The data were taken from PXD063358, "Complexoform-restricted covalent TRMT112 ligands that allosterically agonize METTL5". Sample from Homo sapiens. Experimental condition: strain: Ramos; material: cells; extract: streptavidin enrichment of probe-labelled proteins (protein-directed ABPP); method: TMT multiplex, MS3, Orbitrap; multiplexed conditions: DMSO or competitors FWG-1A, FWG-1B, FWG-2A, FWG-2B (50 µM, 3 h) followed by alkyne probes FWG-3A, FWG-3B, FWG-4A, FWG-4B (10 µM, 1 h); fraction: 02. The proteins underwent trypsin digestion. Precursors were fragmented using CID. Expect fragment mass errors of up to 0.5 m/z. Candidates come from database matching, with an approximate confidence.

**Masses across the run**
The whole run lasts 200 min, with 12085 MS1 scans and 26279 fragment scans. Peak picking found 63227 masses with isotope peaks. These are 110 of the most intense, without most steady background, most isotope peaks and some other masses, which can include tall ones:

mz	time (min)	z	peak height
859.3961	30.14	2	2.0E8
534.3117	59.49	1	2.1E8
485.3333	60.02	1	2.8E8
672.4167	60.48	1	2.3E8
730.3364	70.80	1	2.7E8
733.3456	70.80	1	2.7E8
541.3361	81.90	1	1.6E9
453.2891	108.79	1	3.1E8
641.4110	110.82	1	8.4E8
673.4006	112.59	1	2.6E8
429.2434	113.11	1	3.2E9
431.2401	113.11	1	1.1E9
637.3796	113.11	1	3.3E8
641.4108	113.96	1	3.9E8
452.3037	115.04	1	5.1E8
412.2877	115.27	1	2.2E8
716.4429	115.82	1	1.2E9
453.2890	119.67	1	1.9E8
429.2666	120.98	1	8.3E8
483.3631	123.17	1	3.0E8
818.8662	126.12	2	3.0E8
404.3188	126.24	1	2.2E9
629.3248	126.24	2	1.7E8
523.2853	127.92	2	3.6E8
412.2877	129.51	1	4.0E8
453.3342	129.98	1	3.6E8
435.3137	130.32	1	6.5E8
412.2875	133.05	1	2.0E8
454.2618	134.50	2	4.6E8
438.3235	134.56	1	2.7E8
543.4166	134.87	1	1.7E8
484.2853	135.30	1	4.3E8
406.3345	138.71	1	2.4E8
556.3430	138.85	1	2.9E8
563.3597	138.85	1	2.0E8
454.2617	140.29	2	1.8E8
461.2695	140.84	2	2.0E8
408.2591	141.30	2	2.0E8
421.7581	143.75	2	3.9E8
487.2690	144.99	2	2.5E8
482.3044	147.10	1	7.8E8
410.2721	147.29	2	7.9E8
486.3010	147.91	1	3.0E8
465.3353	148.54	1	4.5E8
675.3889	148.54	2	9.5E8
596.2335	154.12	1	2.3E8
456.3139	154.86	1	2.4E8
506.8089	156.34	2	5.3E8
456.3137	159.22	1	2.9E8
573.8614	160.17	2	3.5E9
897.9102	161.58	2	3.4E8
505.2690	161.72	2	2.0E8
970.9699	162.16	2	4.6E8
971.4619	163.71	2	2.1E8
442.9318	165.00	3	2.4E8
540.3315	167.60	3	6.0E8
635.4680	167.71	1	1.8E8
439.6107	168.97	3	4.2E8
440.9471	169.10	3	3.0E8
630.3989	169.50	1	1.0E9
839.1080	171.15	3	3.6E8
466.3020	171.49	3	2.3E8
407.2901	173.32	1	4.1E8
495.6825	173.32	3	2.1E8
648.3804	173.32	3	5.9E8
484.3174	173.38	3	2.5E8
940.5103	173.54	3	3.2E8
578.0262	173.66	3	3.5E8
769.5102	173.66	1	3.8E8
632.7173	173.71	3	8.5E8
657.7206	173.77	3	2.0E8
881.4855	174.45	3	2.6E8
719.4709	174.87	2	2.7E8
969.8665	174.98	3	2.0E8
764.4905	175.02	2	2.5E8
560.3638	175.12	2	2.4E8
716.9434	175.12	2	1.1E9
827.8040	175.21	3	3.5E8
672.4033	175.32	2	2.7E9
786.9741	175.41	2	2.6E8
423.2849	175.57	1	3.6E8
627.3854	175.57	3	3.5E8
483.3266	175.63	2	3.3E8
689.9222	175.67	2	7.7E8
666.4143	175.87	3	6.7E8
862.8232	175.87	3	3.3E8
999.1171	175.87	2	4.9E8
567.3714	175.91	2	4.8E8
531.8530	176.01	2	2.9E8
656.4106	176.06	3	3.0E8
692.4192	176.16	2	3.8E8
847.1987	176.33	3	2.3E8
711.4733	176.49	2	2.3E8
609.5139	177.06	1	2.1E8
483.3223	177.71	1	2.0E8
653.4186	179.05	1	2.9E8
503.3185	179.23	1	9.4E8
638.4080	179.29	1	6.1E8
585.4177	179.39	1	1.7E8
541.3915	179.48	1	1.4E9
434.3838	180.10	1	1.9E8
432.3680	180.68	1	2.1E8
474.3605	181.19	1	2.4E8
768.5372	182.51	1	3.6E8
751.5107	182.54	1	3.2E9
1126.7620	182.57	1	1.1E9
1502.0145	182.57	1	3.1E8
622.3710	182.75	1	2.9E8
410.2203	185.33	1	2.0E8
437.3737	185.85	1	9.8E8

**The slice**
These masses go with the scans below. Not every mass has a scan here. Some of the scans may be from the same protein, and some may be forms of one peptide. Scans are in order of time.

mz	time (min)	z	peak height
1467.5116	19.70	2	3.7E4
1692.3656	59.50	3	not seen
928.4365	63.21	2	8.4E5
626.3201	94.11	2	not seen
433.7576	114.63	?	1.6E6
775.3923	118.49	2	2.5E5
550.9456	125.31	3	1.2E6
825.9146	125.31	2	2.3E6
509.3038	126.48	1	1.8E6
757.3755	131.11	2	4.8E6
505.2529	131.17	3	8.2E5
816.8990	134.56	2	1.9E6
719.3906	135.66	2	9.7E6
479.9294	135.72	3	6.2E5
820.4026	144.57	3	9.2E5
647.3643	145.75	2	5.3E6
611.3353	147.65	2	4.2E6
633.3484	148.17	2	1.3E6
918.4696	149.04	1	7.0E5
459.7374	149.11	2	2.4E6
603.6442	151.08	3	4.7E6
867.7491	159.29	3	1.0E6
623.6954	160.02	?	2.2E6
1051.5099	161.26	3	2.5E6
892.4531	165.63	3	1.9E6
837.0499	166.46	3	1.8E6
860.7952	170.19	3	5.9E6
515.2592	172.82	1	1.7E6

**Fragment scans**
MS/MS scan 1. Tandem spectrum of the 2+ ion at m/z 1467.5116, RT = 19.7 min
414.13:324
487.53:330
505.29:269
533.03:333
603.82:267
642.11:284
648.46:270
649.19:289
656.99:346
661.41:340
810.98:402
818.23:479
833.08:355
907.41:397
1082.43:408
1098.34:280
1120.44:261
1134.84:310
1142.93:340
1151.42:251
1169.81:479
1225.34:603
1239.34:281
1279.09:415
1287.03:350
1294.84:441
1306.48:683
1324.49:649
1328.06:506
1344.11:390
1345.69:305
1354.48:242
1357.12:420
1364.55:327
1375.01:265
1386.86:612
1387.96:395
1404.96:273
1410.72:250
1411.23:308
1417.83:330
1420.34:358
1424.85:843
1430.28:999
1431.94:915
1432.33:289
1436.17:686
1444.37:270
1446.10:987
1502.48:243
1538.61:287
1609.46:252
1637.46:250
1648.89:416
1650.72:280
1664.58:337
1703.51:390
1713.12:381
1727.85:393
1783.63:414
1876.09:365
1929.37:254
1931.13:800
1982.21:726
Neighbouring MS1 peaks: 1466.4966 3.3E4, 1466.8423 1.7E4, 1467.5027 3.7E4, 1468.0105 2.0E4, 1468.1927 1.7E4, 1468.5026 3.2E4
Best hit: not identified

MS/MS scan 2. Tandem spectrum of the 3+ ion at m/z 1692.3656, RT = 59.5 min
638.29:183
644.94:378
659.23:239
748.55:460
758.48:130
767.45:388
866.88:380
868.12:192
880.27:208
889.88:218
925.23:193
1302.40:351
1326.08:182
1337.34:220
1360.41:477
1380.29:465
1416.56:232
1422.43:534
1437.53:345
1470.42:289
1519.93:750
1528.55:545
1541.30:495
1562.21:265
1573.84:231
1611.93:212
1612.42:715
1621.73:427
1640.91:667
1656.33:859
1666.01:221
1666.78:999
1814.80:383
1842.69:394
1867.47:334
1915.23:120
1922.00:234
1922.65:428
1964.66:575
Best hit: unidentified

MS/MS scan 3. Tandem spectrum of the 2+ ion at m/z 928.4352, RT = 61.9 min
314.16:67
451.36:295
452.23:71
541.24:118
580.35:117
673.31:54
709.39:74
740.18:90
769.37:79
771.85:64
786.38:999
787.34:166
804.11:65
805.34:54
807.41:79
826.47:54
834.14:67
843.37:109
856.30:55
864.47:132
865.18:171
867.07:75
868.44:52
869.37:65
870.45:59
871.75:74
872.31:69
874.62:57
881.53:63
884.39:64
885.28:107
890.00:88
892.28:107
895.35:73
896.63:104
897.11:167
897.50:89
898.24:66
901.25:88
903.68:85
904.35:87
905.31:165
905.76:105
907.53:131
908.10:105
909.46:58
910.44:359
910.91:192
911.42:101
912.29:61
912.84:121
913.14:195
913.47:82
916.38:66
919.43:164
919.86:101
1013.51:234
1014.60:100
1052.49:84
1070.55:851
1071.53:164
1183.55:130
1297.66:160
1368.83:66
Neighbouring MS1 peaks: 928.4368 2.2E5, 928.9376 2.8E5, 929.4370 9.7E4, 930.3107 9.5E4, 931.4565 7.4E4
Best hit: [Acetyl]-AEASSANLGSGC[Carbamidomethyl]EEK[TMTpro]
Chance of being right: 99%
Ions assigned: 314.16 is b3; 451.36 is y1; 452.23 is y1 M+1; 541.24 is b6-H2O; 580.35 is y2; 673.31 is b7; 709.39 is y3; 769.37 is b8-NH3; 771.85 is y12²⁺; 786.38 is b8; 787.34 is b8 M+1; 807.41 is y13²⁺; 826.47 is b9-NH3; 843.37 is b9; 869.37 is y4; 909.46 is y5-NH3; 913.47 is b10-NH3; 919.43 is parent-H2O²⁺; 1013.51 is y6; 1014.60 is y6 M+1; 1052.49 is y7-H2O; 1070.55 is y7; 1071.53 is y7 M+1; 1183.55 is y8; 1297.66 is y9; 1368.83 is y10

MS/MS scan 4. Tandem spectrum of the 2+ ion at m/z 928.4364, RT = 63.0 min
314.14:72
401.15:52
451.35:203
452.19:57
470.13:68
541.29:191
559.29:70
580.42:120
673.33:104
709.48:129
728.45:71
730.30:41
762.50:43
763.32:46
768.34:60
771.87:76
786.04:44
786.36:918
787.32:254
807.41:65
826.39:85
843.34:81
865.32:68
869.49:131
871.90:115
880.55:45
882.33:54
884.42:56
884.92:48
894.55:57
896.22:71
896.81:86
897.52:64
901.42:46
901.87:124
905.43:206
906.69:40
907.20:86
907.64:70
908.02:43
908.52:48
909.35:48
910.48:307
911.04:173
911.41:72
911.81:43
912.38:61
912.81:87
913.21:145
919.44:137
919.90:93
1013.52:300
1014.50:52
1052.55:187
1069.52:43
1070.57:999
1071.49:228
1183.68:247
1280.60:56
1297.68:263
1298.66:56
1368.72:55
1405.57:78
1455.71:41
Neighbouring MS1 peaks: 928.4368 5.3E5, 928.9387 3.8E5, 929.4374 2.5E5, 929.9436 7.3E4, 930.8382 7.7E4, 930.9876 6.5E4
The same precursor as scan 3. Recurring here: scan 3's y4, y6, y7, y8, y9, y10, y12²⁺ and y13²⁺.
Best hit: [Acetyl]-AEASSANLGSGC[Carbamidomethyl]EEK[TMTpro]
Chance of being right: 99%
Ions assigned: 314.14 is b3; 401.15 is b4; 451.35 is y1; 452.19 is y1 M+1; 470.13 is b5-H2O; 541.29 is b6-H2O; 559.29 is b6; 580.42 is y2; 673.33 is b7; 709.48 is y3; 728.45 is y11²⁺; 768.34 is b8-H2O; 771.87 is y12²⁺; 786.36 is b8; 787.32 is b8 M+1; 807.41 is y13²⁺; 826.39 is b9-NH3; 843.34 is b9; 869.49 is y4; 871.90 is y14²⁺; 919.44 is parent-H2O²⁺; 1013.52 is y6; 1014.50 is y6 M+1; 1052.55 is y7-H2O; 1070.57 is y7; 1071.49 is y7 M+1; 1183.68 is y8; 1280.60 is y9-NH3; 1297.68 is y9; 1298.66 is y9 M+1; 1368.72 is y10; 1405.57 is b14; 1455.71 is y11

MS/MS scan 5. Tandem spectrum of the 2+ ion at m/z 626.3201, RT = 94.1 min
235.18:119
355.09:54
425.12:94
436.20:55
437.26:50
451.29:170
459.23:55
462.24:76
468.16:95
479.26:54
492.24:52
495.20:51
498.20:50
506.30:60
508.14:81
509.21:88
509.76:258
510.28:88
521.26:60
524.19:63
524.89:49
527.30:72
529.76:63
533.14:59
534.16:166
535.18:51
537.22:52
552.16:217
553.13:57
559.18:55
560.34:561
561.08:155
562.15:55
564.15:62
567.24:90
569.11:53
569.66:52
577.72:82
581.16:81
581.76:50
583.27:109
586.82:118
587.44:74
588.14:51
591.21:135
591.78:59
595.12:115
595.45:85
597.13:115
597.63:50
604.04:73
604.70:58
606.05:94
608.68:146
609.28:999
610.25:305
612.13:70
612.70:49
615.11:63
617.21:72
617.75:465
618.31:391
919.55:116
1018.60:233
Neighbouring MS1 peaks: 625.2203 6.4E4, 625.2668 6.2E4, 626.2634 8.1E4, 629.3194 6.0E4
Best hit: unassigned

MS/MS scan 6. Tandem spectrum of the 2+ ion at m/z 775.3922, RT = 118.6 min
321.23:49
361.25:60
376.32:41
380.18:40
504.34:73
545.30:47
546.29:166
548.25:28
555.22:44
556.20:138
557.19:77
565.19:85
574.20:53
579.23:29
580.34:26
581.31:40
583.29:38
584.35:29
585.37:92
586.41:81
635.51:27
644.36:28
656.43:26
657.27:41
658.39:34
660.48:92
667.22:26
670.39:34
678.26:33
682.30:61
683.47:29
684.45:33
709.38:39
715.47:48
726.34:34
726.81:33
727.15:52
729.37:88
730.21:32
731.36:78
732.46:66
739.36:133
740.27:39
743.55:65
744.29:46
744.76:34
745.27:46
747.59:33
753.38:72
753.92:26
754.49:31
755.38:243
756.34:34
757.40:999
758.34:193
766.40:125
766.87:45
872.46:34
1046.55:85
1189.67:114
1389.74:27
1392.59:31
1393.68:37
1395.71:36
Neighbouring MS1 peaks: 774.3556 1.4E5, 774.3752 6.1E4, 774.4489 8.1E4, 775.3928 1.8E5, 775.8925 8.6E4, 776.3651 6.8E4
Best hit: [TMTpro]-AQPAAETTDGER
Chance of being right: 90%
Ions assigned: 361.25 is y3; 376.32 is b1; 504.34 is b2; 715.47 is a5; 743.55 is b5; 766.40 is parent-H2O²⁺; 872.46 is b6; 1046.55 is y10; 1189.67 is b9

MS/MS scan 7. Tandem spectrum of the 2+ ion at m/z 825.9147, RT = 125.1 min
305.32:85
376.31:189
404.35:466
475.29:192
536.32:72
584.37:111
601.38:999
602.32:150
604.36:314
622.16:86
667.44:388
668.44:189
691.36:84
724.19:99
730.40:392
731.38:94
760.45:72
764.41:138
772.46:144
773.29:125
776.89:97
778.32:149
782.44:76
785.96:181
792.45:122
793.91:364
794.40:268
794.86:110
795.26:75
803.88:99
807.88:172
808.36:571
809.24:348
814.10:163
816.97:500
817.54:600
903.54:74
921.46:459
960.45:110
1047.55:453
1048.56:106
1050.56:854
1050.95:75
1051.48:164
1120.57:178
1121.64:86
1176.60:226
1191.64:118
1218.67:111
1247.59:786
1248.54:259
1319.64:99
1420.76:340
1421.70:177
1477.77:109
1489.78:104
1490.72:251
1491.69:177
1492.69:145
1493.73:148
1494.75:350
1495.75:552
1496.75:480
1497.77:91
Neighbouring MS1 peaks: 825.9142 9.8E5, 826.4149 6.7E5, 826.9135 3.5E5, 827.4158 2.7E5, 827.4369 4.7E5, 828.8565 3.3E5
Best hit: [TMTpro]-VAESTEEPAGSNR
Chance of being right: 99%
Ions assigned: 376.31 is a1 or y3; 404.35 is b1; 475.29 is b2; 584.37 is y6-NH3; 601.38 is y6; 602.32 is y6 M+1; 604.36 is b3; 691.36 is b4; 730.40 is y7; 731.38 is y7 M+1; 764.41 is a5; 792.45 is b5; 816.97 is parent-H2O²⁺; 903.54 is b6-H2O; 921.46 is b6; 960.45 is y9; 1047.55 is y10; 1048.56 is y10 M+1; 1050.56 is b7; 1176.60 is y11; 1218.67 is b9; 1247.59 is y12; 1248.54 is y12 M+1

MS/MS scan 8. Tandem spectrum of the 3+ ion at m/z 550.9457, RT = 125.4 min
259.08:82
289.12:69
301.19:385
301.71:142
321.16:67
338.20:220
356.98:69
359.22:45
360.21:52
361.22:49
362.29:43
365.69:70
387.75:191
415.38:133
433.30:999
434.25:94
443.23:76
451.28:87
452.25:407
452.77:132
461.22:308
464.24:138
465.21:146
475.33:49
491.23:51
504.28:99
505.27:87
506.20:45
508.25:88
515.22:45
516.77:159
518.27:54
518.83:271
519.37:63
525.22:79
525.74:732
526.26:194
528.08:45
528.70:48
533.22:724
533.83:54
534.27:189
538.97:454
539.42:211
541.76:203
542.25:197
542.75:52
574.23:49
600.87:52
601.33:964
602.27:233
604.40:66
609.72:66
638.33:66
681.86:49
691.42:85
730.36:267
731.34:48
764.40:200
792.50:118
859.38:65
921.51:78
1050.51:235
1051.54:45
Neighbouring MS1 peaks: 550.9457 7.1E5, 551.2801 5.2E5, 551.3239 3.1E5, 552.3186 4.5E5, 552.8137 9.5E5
Same neutral mass as scan 7, in a different charge state and at about the same time. The peaks in common include scan 7's b2, b3, b4, b5, b6, b7, y6 and y7.
Best hit: [TMTpro]-VAESTEEPAGSNR
Chance of being right: 99%
Ions assigned: 289.12 is y2; 301.19 is y6²⁺; 359.22 is y3-NH3; 365.69 is y7²⁺; 433.30 is y4; 434.25 is y4 M+1; 452.25 is b6-H2O²⁺; 461.22 is b6²⁺; 475.33 is b2; 504.28 is y5; 516.77 is b7-H2O²⁺; 525.74 is b7²⁺; 600.87 is b9-H2O²⁺; 601.33 is y6; 602.27 is y6 M+1; 604.40 is b3; 638.33 is b10²⁺; 681.86 is b11²⁺; 691.42 is b4; 730.36 is y7; 731.34 is y7 M+1; 764.40 is a5; 792.50 is b5; 859.38 is y8; 921.51 is b6; 1050.51 is b7; 1051.54 is b7 M+1

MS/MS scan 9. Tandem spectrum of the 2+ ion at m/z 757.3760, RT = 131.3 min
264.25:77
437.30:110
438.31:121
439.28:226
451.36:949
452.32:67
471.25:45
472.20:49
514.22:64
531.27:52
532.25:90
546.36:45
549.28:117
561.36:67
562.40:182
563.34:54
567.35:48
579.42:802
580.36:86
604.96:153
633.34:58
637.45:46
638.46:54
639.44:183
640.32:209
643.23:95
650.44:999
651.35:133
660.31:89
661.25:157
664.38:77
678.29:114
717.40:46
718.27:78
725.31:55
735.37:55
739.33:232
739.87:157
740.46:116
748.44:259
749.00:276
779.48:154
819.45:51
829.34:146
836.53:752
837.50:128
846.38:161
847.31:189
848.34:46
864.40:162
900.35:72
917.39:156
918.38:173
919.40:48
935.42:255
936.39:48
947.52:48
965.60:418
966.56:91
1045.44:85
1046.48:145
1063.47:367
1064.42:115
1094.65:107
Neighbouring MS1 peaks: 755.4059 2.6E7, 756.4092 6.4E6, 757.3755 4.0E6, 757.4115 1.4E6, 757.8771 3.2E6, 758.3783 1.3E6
Best hit: SFANEEGEAQK[TMTpro]
Chance of being right: 99%
Ions assigned: 451.36 is y1; 452.32 is y1 M+1; 531.27 is b5-H2O; 532.25 is b5-NH3; 549.28 is b5; 561.36 is y2-H2O; 562.40 is y2-NH3; 563.34 is y2-NH3 M+1; 579.42 is y2; 580.36 is y2 M+1; 604.96 is y8²⁺; 633.34 is y3-NH3; 640.32 is y9²⁺; 650.44 is y3; 651.35 is y3 M+1; 660.31 is b6-H2O; 661.25 is b6-NH3; 678.29 is b6; 717.40 is b7-H2O; 718.27 is b7-NH3; 735.37 is b7; 748.44 is parent-H2O²⁺; 779.48 is y4; 819.45 is y5-NH3; 836.53 is y5; 837.50 is y5 M+1; 846.38 is b8-H2O; 847.31 is b8-NH3; 848.34 is b8-NH3 M+1; 864.40 is b8; 917.39 is b9-H2O; 918.38 is b9-NH3; 919.40 is b9-NH3 M+1; 935.42 is b9; 936.39 is b9 M+1; 947.52 is y6-H2O; 965.60 is y6; 966.56 is y6 M+1; 1045.44 is b10-H2O; 1046.48 is b10-NH3; 1063.47 is b10; 1064.42 is b10 M+1; 1094.65 is y7

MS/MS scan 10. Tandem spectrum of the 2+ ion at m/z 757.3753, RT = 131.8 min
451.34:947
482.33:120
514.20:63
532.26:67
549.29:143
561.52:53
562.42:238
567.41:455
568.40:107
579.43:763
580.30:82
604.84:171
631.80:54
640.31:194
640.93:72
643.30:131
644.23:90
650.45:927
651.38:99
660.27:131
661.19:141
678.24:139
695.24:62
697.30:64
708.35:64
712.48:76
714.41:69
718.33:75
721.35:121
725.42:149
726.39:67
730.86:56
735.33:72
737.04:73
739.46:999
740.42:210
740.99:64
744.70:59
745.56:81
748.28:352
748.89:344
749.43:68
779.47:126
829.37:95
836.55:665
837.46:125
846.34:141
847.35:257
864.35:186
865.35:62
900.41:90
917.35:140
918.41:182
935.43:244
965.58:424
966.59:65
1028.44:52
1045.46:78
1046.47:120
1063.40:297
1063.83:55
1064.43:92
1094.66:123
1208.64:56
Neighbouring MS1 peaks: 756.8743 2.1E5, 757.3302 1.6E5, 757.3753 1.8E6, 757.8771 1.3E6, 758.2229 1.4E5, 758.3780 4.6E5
Same precursor as scan 9. Recurring here: scan 9's y2, y3, y4, y5, y6, y7, y8²⁺ and y9²⁺.
Best hit: SFANEEGEAQK[TMTpro]
Chance of being right: 99%
Ions assigned: 451.34 is y1; 532.26 is b5-NH3; 549.29 is b5; 562.42 is y2-NH3; 579.43 is y2; 580.30 is y2 M+1; 604.84 is y8²⁺; 640.31 is y9²⁺; 650.45 is y3; 651.38 is y3 M+1; 660.27 is b6-H2O; 661.19 is b6-NH3; 678.24 is b6; 718.33 is b7-NH3; 735.33 is b7; 748.28 is parent-H2O²⁺; 779.47 is y4; 836.55 is y5; 837.46 is y5 M+1; 846.34 is b8-H2O; 847.35 is b8-NH3; 864.35 is b8; 865.35 is b8 M+1; 917.35 is b9-H2O; 918.41 is b9-NH3; 935.43 is b9; 965.58 is y6; 966.59 is y6 M+1; 1045.46 is b10-H2O; 1046.47 is b10-NH3; 1063.40 is b10; 1094.66 is y7; 1208.64 is y8

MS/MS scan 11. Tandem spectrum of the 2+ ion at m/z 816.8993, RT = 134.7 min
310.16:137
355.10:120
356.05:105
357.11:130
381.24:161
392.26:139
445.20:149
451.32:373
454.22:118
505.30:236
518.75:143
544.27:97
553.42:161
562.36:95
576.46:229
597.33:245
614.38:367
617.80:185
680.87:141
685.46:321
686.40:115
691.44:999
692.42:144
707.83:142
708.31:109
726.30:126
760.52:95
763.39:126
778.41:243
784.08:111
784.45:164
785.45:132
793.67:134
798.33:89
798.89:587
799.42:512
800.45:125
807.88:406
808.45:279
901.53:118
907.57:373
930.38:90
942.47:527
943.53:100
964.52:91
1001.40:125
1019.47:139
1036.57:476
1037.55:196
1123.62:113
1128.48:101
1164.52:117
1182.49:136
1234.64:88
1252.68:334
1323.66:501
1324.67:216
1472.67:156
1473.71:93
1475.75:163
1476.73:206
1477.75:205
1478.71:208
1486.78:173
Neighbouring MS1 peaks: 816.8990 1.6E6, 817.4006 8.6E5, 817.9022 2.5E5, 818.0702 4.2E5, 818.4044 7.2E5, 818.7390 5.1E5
Best hit: not identified

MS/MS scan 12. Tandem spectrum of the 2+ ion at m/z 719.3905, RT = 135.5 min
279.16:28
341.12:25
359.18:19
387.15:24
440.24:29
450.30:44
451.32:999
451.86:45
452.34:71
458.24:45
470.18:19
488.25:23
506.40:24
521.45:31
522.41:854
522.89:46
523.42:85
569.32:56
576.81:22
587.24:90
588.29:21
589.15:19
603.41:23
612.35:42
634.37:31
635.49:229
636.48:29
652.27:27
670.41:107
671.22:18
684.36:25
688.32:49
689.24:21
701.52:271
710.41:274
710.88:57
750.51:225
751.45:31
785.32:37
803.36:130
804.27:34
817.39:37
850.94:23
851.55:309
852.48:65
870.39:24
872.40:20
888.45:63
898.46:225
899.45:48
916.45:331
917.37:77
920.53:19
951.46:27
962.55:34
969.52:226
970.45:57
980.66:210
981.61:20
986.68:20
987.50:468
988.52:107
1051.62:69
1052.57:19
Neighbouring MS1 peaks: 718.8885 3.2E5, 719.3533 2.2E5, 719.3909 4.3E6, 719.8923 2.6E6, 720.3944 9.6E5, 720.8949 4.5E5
Best hit: VDATAETDLAK[TMTpro]
Chance of being right: 99%
Ions assigned: 387.15 is b4; 440.24 is b5-H2O; 451.32 is y1; 458.24 is b5; 522.41 is y2; 569.32 is b6-H2O; 576.81 is y8²⁺; 587.24 is b6; 588.29 is b6 M+1; 612.35 is y9²⁺; 635.49 is y3; 636.48 is y3 M+1; 688.32 is b7; 689.24 is b7 M+1; 710.41 is parent-H2O²⁺; 750.51 is y4; 751.45 is y4 M+1; 785.32 is b8-H2O; 803.36 is b8; 804.27 is b8 M+1; 851.55 is y5; 852.48 is y5 M+1; 888.45 is a9; 898.46 is b9-H2O; 899.45 is b9-H2O M+1; 916.45 is b9; 917.37 is b9 M+1; 962.55 is y6-H2O; 969.52 is b10-H2O; 970.45 is b10-H2O M+1; 980.66 is y6; 981.61 is y6 M+1; 987.50 is b10; 988.52 is b10 M+1; 1051.62 is y7; 1052.57 is y7 M+1

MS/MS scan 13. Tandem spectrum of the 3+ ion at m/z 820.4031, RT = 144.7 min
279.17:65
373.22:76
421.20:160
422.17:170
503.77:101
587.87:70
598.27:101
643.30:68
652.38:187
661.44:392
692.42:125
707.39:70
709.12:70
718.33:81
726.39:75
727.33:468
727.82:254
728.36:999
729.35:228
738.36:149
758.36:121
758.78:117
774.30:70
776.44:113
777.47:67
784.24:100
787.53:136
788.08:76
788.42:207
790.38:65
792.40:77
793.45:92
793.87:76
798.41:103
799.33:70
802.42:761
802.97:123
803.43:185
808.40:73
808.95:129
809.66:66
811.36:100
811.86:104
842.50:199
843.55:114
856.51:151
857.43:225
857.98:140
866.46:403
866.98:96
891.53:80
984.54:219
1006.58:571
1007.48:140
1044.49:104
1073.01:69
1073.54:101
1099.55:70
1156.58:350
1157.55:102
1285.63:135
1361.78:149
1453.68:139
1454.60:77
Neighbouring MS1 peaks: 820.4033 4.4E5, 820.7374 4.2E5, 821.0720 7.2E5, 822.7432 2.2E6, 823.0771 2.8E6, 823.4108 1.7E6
Best hit: VSQGSK[TMTpro]DPAEGDGAQPEETPR
Chance of being right: 99%
Ions assigned: 373.22 is y3; 503.77 is b7²⁺; 587.87 is b9²⁺; 652.38 is b10²⁺; 727.33 is y14²⁺; 728.36 is y6; 729.35 is y6 M+1; 738.36 is b12²⁺; 787.53 is y20³⁺; 793.45 is b14-H2O²⁺; 802.42 is b14²⁺; 856.51 is y7; 857.43 is b15-H2O²⁺; 866.46 is b15²⁺; 891.53 is b6; 984.54 is y9; 1006.58 is b7; 1007.48 is b7 M+1; 1044.49 is y17²⁺ or b18²⁺; 1073.01 is y18²⁺; 1099.55 is y10; 1156.58 is y11; 1157.55 is y11 M+1; 1285.63 is y12; 1453.68 is y14; 1454.60 is y14 M+1

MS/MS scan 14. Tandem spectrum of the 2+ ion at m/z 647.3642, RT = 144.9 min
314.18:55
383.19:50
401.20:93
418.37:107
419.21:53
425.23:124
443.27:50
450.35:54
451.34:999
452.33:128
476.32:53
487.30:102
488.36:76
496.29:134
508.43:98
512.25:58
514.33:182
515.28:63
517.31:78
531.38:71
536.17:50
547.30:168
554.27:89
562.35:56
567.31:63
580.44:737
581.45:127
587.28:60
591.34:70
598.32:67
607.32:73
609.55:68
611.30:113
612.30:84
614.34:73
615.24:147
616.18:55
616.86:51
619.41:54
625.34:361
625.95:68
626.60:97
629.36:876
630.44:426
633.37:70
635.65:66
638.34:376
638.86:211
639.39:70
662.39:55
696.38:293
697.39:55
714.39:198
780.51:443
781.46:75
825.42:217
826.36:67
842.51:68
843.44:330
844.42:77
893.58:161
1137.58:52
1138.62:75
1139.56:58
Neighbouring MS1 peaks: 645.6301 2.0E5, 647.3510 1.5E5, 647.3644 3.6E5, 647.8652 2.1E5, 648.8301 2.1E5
Best hit: TVAELEAEK[TMTpro]
Chance of being right: 99%
Ions assigned: 383.19 is b4-H2O; 401.20 is b4; 451.34 is y1; 452.33 is y1 M+1; 496.29 is b5-H2O; 514.33 is b5; 515.28 is b5 M+1; 547.30 is y7²⁺; 562.35 is y2-H2O; 580.44 is y2; 581.45 is y2 M+1; 625.34 is b6-H2O; 633.37 is y3-H2O; 638.34 is parent-H2O²⁺; 696.38 is b7-H2O; 697.39 is b7-H2O M+1; 714.39 is b7; 780.51 is y4; 781.46 is y4 M+1; 825.42 is b8-H2O; 826.36 is b8-H2O M+1; 843.44 is b8; 844.42 is b8 M+1; 893.58 is y5

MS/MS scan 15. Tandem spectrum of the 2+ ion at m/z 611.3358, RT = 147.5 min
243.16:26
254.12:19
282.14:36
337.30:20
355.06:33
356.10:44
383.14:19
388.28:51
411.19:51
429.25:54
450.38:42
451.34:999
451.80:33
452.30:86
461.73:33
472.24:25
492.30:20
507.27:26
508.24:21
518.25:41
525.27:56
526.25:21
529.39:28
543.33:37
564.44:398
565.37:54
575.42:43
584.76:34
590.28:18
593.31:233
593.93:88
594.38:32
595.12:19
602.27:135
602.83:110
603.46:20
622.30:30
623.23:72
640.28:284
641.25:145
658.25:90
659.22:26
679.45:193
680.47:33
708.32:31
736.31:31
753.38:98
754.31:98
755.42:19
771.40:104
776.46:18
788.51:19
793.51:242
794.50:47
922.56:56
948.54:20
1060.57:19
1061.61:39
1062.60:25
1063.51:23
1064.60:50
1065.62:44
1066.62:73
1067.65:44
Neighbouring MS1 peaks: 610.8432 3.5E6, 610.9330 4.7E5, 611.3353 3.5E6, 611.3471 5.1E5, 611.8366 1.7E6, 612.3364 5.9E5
Best hit: EGLENDLK[TMTpro]
Chance of being right: 99%
Ions assigned: 282.14 is b3-H2O; 411.19 is b4-H2O; 429.25 is b4; 451.34 is y1; 525.27 is b5-H2O; 543.33 is b5; 564.44 is y2; 565.37 is y2 M+1; 602.27 is parent-H2O²⁺; 640.28 is b6-H2O; 658.25 is b6; 659.22 is b6 M+1; 679.45 is y3; 680.47 is y3 M+1; 753.38 is b7-H2O; 754.31 is b7-NH3; 755.42 is b7-NH3 M+1; 771.40 is b7; 793.51 is y4; 794.50 is y4 M+1; 922.56 is y5

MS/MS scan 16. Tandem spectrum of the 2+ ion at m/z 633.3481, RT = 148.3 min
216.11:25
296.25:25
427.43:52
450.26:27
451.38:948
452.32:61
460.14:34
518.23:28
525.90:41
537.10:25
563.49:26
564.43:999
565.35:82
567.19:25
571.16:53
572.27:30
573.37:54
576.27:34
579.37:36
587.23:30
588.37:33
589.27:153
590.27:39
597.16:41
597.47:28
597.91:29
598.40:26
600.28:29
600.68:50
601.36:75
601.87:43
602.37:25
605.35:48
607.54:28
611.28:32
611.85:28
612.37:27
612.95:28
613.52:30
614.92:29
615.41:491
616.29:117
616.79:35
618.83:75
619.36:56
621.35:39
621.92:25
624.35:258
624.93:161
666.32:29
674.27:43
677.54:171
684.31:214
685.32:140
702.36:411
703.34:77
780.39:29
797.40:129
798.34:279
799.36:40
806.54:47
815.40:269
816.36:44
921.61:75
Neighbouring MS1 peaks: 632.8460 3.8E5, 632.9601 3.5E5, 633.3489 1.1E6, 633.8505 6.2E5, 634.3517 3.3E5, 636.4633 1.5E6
Best hit: NTEDEILK[TMTpro]
Chance of being right: 99%
Ions assigned: 216.11 is b2; 451.38 is y1; 452.32 is y1 M+1; 460.14 is b4; 564.43 is y2; 565.35 is y2 M+1; 571.16 is b5-H2O; 589.27 is b5; 590.27 is b5 M+1; 624.35 is parent-H2O²⁺; 677.54 is y3; 684.31 is b6-H2O; 702.36 is b6; 703.34 is b6 M+1; 797.40 is b7-H2O; 798.34 is b7-NH3; 799.36 is b7-NH3 M+1; 806.54 is y4; 815.40 is b7; 816.36 is b7 M+1; 921.61 is y5

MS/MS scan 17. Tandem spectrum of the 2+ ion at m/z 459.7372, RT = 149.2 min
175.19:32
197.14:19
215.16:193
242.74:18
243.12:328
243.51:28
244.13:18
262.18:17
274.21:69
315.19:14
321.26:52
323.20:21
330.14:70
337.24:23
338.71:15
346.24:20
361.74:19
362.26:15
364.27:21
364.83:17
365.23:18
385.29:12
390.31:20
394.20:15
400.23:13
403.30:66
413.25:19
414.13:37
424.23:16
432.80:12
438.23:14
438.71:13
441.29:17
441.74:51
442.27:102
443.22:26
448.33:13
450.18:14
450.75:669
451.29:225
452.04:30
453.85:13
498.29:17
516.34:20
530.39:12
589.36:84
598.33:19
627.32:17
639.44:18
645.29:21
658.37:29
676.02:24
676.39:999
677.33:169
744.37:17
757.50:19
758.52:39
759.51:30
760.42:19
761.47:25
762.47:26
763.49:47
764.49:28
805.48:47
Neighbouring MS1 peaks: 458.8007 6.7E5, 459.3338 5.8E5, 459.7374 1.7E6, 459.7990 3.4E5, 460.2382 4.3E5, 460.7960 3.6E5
Best hit: LESWEVR
Chance of being right: 99%
Ions assigned: 175.19 is y1; 215.16 is a2; 243.12 is b2; 274.21 is y2; 330.14 is b3; 403.30 is y3; 450.75 is parent-H2O²⁺; 516.34 is b4; 589.36 is y4; 645.29 is b5; 658.37 is y5-H2O; 676.39 is y5; 677.33 is y5 M+1; 805.48 is y6

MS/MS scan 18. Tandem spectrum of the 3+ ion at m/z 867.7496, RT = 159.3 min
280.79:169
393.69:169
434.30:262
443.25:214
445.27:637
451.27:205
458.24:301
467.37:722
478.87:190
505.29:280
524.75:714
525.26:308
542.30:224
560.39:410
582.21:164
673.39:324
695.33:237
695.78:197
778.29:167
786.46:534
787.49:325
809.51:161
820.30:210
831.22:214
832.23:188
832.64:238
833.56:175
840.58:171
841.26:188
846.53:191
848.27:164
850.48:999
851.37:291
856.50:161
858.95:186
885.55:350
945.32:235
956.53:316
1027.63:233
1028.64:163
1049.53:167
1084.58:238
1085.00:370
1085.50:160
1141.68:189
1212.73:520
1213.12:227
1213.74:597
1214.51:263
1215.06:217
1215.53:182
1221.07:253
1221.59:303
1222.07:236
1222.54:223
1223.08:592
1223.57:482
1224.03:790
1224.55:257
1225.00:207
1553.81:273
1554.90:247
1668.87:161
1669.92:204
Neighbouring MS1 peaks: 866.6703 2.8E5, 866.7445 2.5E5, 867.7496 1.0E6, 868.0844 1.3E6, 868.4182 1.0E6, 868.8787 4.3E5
Best hit: [TMTpro]-EAPALVAAGGAPEDDEEDDGRGR
Chance of being right: 99%
Ions assigned: 280.79 is y5²⁺; 434.30 is b1; 443.25 is b6²⁺; 445.27 is y4; 467.37 is y8²⁺; 478.87 is b7²⁺; 505.29 is b2; 524.75 is y9²⁺; 542.30 is y5-H2O; 560.39 is y5; 582.21 is y10²⁺; 673.39 is b4; 695.33 is y12²⁺; 786.46 is b5; 787.49 is b5 M+1; 858.95 is y17²⁺; 885.55 is b6; 956.53 is b7; 1027.63 is b8; 1028.64 is b8 M+1; 1084.58 is b9 or y22²⁺; 1141.68 is b10; 1212.73 is b11; 1553.81 is b14; 1554.90 is b14 M+1; 1668.87 is b15; 1669.92 is b15 M+1

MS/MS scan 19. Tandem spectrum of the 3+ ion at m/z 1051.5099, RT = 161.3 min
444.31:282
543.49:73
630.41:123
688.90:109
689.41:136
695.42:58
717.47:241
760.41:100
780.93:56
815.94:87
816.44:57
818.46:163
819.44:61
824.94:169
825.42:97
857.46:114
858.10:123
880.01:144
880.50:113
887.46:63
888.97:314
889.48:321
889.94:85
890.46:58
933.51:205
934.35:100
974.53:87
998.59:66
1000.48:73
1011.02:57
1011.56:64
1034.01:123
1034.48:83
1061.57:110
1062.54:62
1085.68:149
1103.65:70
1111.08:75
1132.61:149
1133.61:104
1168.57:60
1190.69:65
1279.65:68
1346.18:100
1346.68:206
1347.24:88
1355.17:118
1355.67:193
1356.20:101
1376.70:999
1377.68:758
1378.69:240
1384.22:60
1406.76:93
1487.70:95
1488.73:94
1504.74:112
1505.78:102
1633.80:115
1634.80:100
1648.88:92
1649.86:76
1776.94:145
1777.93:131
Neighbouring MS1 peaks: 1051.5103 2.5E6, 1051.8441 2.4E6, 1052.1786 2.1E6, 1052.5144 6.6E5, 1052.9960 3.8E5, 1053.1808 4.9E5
Best hit: SEPVK[TMTpro]EESSELEQPFAQDTSSVGPDR
Chance of being right: 99%
Ions assigned: 444.31 is y4; 543.49 is y5; 630.41 is y6; 688.90 is y13²⁺; 717.47 is y7; 760.41 is b11²⁺; 818.46 is y8; 819.44 is y8 M+1; 824.94 is b12²⁺; 880.01 is b13-H2O²⁺; 888.97 is b13²⁺; 933.51 is y9; 934.35 is y9 M+1; 974.53 is b6; 1011.02 is b15²⁺; 1061.57 is y10; 1062.54 is y10 M+1; 1085.68 is b7-H2O; 1103.65 is b7; 1132.61 is y11; 1133.61 is y11 M+1; 1190.69 is b8; 1279.65 is y12; 1346.18 is b22-H2O²⁺; 1355.17 is b22²⁺; 1376.70 is y13; 1377.68 is y13 M+1; 1406.76 is b10; 1487.70 is y14-NH3; 1488.73 is y14-NH3 M+1; 1504.74 is y14; 1505.78 is y14 M+1; 1633.80 is y15; 1634.80 is y15 M+1; 1648.88 is b12; 1649.86 is b12 M+1; 1776.94 is b13; 1777.93 is b13 M+1

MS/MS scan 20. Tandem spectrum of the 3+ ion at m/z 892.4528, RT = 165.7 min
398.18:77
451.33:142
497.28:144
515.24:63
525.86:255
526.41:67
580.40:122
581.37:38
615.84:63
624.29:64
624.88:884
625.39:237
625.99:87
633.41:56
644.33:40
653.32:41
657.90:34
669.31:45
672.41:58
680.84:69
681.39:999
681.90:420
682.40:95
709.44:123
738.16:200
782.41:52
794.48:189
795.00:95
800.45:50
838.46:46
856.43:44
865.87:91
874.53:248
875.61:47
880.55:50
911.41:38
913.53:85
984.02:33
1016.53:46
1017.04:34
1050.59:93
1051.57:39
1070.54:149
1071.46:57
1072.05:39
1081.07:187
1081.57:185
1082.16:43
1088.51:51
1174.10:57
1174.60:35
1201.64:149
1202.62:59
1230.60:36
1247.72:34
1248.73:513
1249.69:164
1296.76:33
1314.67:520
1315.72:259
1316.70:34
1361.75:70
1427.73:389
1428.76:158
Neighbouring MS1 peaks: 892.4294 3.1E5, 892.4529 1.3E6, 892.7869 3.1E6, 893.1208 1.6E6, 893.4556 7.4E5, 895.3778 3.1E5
Best hit: [Acetyl]-SAQSVEEDSILIIPTPDEEEK[TMTpro]
Chance of being right: 99%
Ions assigned: 398.18 is b4-H2O; 451.33 is y1; 497.28 is b5-H2O; 515.24 is b5; 525.86 is y6²⁺; 580.40 is y2; 581.37 is y2 M+1; 624.88 is y8²⁺; 644.33 is b6; 657.90 is b12²⁺; 681.39 is y9²⁺; 709.44 is y3; 738.16 is y10²⁺; 794.48 is y11²⁺; 838.46 is y4; 984.02 is b18²⁺; 1016.53 is y15²⁺; 1050.59 is y6; 1051.57 is y6 M+1; 1070.54 is b10-H2O; 1072.05 is y16-H2O²⁺; 1081.07 is y16²⁺; 1088.51 is b10; 1174.10 is y18²⁺; 1201.64 is b11; 1202.62 is b11 M+1; 1230.60 is y8-H2O; 1248.73 is y8; 1249.69 is y8 M+1; 1296.76 is b12-H2O; 1314.67 is b12; 1315.72 is b12 M+1; 1361.75 is y9; 1427.73 is b13; 1428.76 is b13 M+1

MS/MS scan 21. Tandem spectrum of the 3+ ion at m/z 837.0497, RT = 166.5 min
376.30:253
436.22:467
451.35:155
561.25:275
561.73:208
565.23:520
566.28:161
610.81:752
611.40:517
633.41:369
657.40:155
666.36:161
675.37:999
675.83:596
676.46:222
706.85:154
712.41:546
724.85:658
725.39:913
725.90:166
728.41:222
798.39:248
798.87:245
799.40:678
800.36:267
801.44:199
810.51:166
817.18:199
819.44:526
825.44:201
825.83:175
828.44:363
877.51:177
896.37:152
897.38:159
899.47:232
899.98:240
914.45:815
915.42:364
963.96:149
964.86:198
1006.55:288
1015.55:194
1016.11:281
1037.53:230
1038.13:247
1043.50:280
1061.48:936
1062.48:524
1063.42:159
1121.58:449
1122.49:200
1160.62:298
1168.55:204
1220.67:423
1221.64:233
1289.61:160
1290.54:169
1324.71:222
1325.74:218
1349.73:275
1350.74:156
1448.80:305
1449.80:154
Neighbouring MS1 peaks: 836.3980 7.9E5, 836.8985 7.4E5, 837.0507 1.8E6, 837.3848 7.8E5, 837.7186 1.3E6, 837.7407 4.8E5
Best hit: [TMTpro]-ATGVDEEDVEVFDSFENM[Oxidation]R
Chance of being right: 99%
Ions assigned: 376.30 is b1; 436.22 is y3; 565.23 is y4; 566.28 is y4 M+1; 610.81 is b9²⁺; 633.41 is b4; 666.36 is b10-H2O²⁺; 675.37 is b10²⁺; 712.41 is y5; 724.85 is b11²⁺; 798.39 is b12²⁺; 799.40 is y6; 800.36 is y6 M+1; 817.18 is y13²⁺; 877.51 is b6; 896.37 is y7-H2O; 897.38 is y7-NH3; 899.47 is b14²⁺; 914.45 is y7; 915.42 is y7 M+1; 963.96 is b15-H2O²⁺; 1006.55 is b7; 1037.53 is b16²⁺; 1043.50 is y8-H2O; 1061.48 is y8; 1062.48 is y8 M+1; 1121.58 is b8; 1122.49 is b8 M+1; 1160.62 is y9; 1220.67 is b9; 1221.64 is b9 M+1; 1289.61 is y10; 1349.73 is b10; 1350.74 is b10 M+1; 1448.80 is b11; 1449.80 is b11 M+1

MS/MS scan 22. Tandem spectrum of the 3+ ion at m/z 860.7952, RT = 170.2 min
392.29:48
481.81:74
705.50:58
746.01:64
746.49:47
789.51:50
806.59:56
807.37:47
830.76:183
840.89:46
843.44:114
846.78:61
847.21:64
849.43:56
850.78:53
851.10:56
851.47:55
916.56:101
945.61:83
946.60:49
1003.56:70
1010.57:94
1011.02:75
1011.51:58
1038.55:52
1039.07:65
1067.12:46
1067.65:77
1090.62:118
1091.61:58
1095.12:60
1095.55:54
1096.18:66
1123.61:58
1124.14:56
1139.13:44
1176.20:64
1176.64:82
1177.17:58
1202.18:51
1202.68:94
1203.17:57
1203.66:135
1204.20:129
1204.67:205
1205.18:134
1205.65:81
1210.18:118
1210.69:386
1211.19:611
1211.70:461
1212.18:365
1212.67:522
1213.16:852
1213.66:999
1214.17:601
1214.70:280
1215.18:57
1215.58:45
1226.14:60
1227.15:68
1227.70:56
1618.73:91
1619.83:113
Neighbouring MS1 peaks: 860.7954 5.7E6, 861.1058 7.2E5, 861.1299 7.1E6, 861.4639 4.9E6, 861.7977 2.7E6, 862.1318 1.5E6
Best hit: [TMTpro]-SISLTRPGSSSLSSGPNSILC[Carbamidomethyl]R
Chance of being right: 90%
Ions assigned: 392.29 is b1; 481.81 is b6²⁺; 705.50 is b4; 746.01 is b12²⁺; 806.59 is b5; 916.56 is y8; 945.61 is b6-NH3; 946.60 is b6-NH3 M+1; 1003.56 is y9; 1010.57 is b18²⁺; 1038.55 is y20²⁺; 1067.12 is b19²⁺; 1090.62 is y10; 1091.61 is y10 M+1; 1095.12 is y21²⁺; 1123.61 is b20²⁺; 1618.73 is y16; 1619.83 is y16 M+1

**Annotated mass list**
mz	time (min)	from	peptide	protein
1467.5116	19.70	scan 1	unassigned	-
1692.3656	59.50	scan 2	unassigned	-
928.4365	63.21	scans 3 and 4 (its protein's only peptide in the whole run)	[Acetyl]-AEASSANLGSGC[Carbamidomethyl]EEK[TMTpro]	PMF1 (rests on one peptide)
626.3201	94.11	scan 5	unassigned	-
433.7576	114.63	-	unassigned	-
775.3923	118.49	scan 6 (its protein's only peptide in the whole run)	[TMTpro]-AQPAAETTDGER	MYO9B (rests on one peptide)
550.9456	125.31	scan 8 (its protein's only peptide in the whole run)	[TMTpro]-VAESTEEPAGSNR	HERPUD1 (rests on one peptide)
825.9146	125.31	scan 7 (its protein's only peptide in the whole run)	[TMTpro]-VAESTEEPAGSNR	HERPUD1 (rests on one peptide)
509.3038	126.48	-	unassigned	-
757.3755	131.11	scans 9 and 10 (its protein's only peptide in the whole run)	SFANEEGEAQK[TMTpro]	TAP1 (rests on one peptide)
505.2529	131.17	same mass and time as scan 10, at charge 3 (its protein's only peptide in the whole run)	SFANEEGEAQK[TMTpro]	TAP1 (rests on one peptide)
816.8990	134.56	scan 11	unassigned	-
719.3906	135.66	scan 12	VDATAETDLAK[TMTpro]	PDIA4
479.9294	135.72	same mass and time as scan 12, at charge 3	VDATAETDLAK[TMTpro]	PDIA4
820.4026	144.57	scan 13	VSQGSK[TMTpro]DPAEGDGAQPEETPR	GANAB
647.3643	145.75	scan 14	TVAELEAEK[TMTpro]	NNT
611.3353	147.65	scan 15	EGLENDLK[TMTpro]	PDCD6IP
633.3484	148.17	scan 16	NTEDEILK[TMTpro]	CDC5L
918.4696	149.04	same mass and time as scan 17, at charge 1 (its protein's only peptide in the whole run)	LESWEVR	DOK3 (rests on one peptide)
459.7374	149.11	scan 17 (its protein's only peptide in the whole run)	LESWEVR	DOK3 (rests on one peptide)
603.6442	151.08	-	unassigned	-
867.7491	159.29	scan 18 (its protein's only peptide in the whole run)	[TMTpro]-EAPALVAAGGAPEDDEEDDGRGR	DENND6A (rests on one peptide)
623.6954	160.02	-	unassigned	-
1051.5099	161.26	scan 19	SEPVK[TMTpro]EESSELEQPFAQDTSSVGPDR	SAFB (or a close relative)
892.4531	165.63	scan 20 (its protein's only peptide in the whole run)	[Acetyl]-SAQSVEEDSILIIPTPDEEEK[TMTpro]	ZNF24 (rests on one peptide)
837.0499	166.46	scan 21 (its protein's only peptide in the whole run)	[TMTpro]-ATGVDEEDVEVFDSFENM[Oxidation]R	FASTKD5 (rests on one peptide)
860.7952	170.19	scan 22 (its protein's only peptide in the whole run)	[TMTpro]-SISLTRPGSSSLSSGPNSILC[Carbamidomethyl]R	PLEKHA2 (rests on one peptide)
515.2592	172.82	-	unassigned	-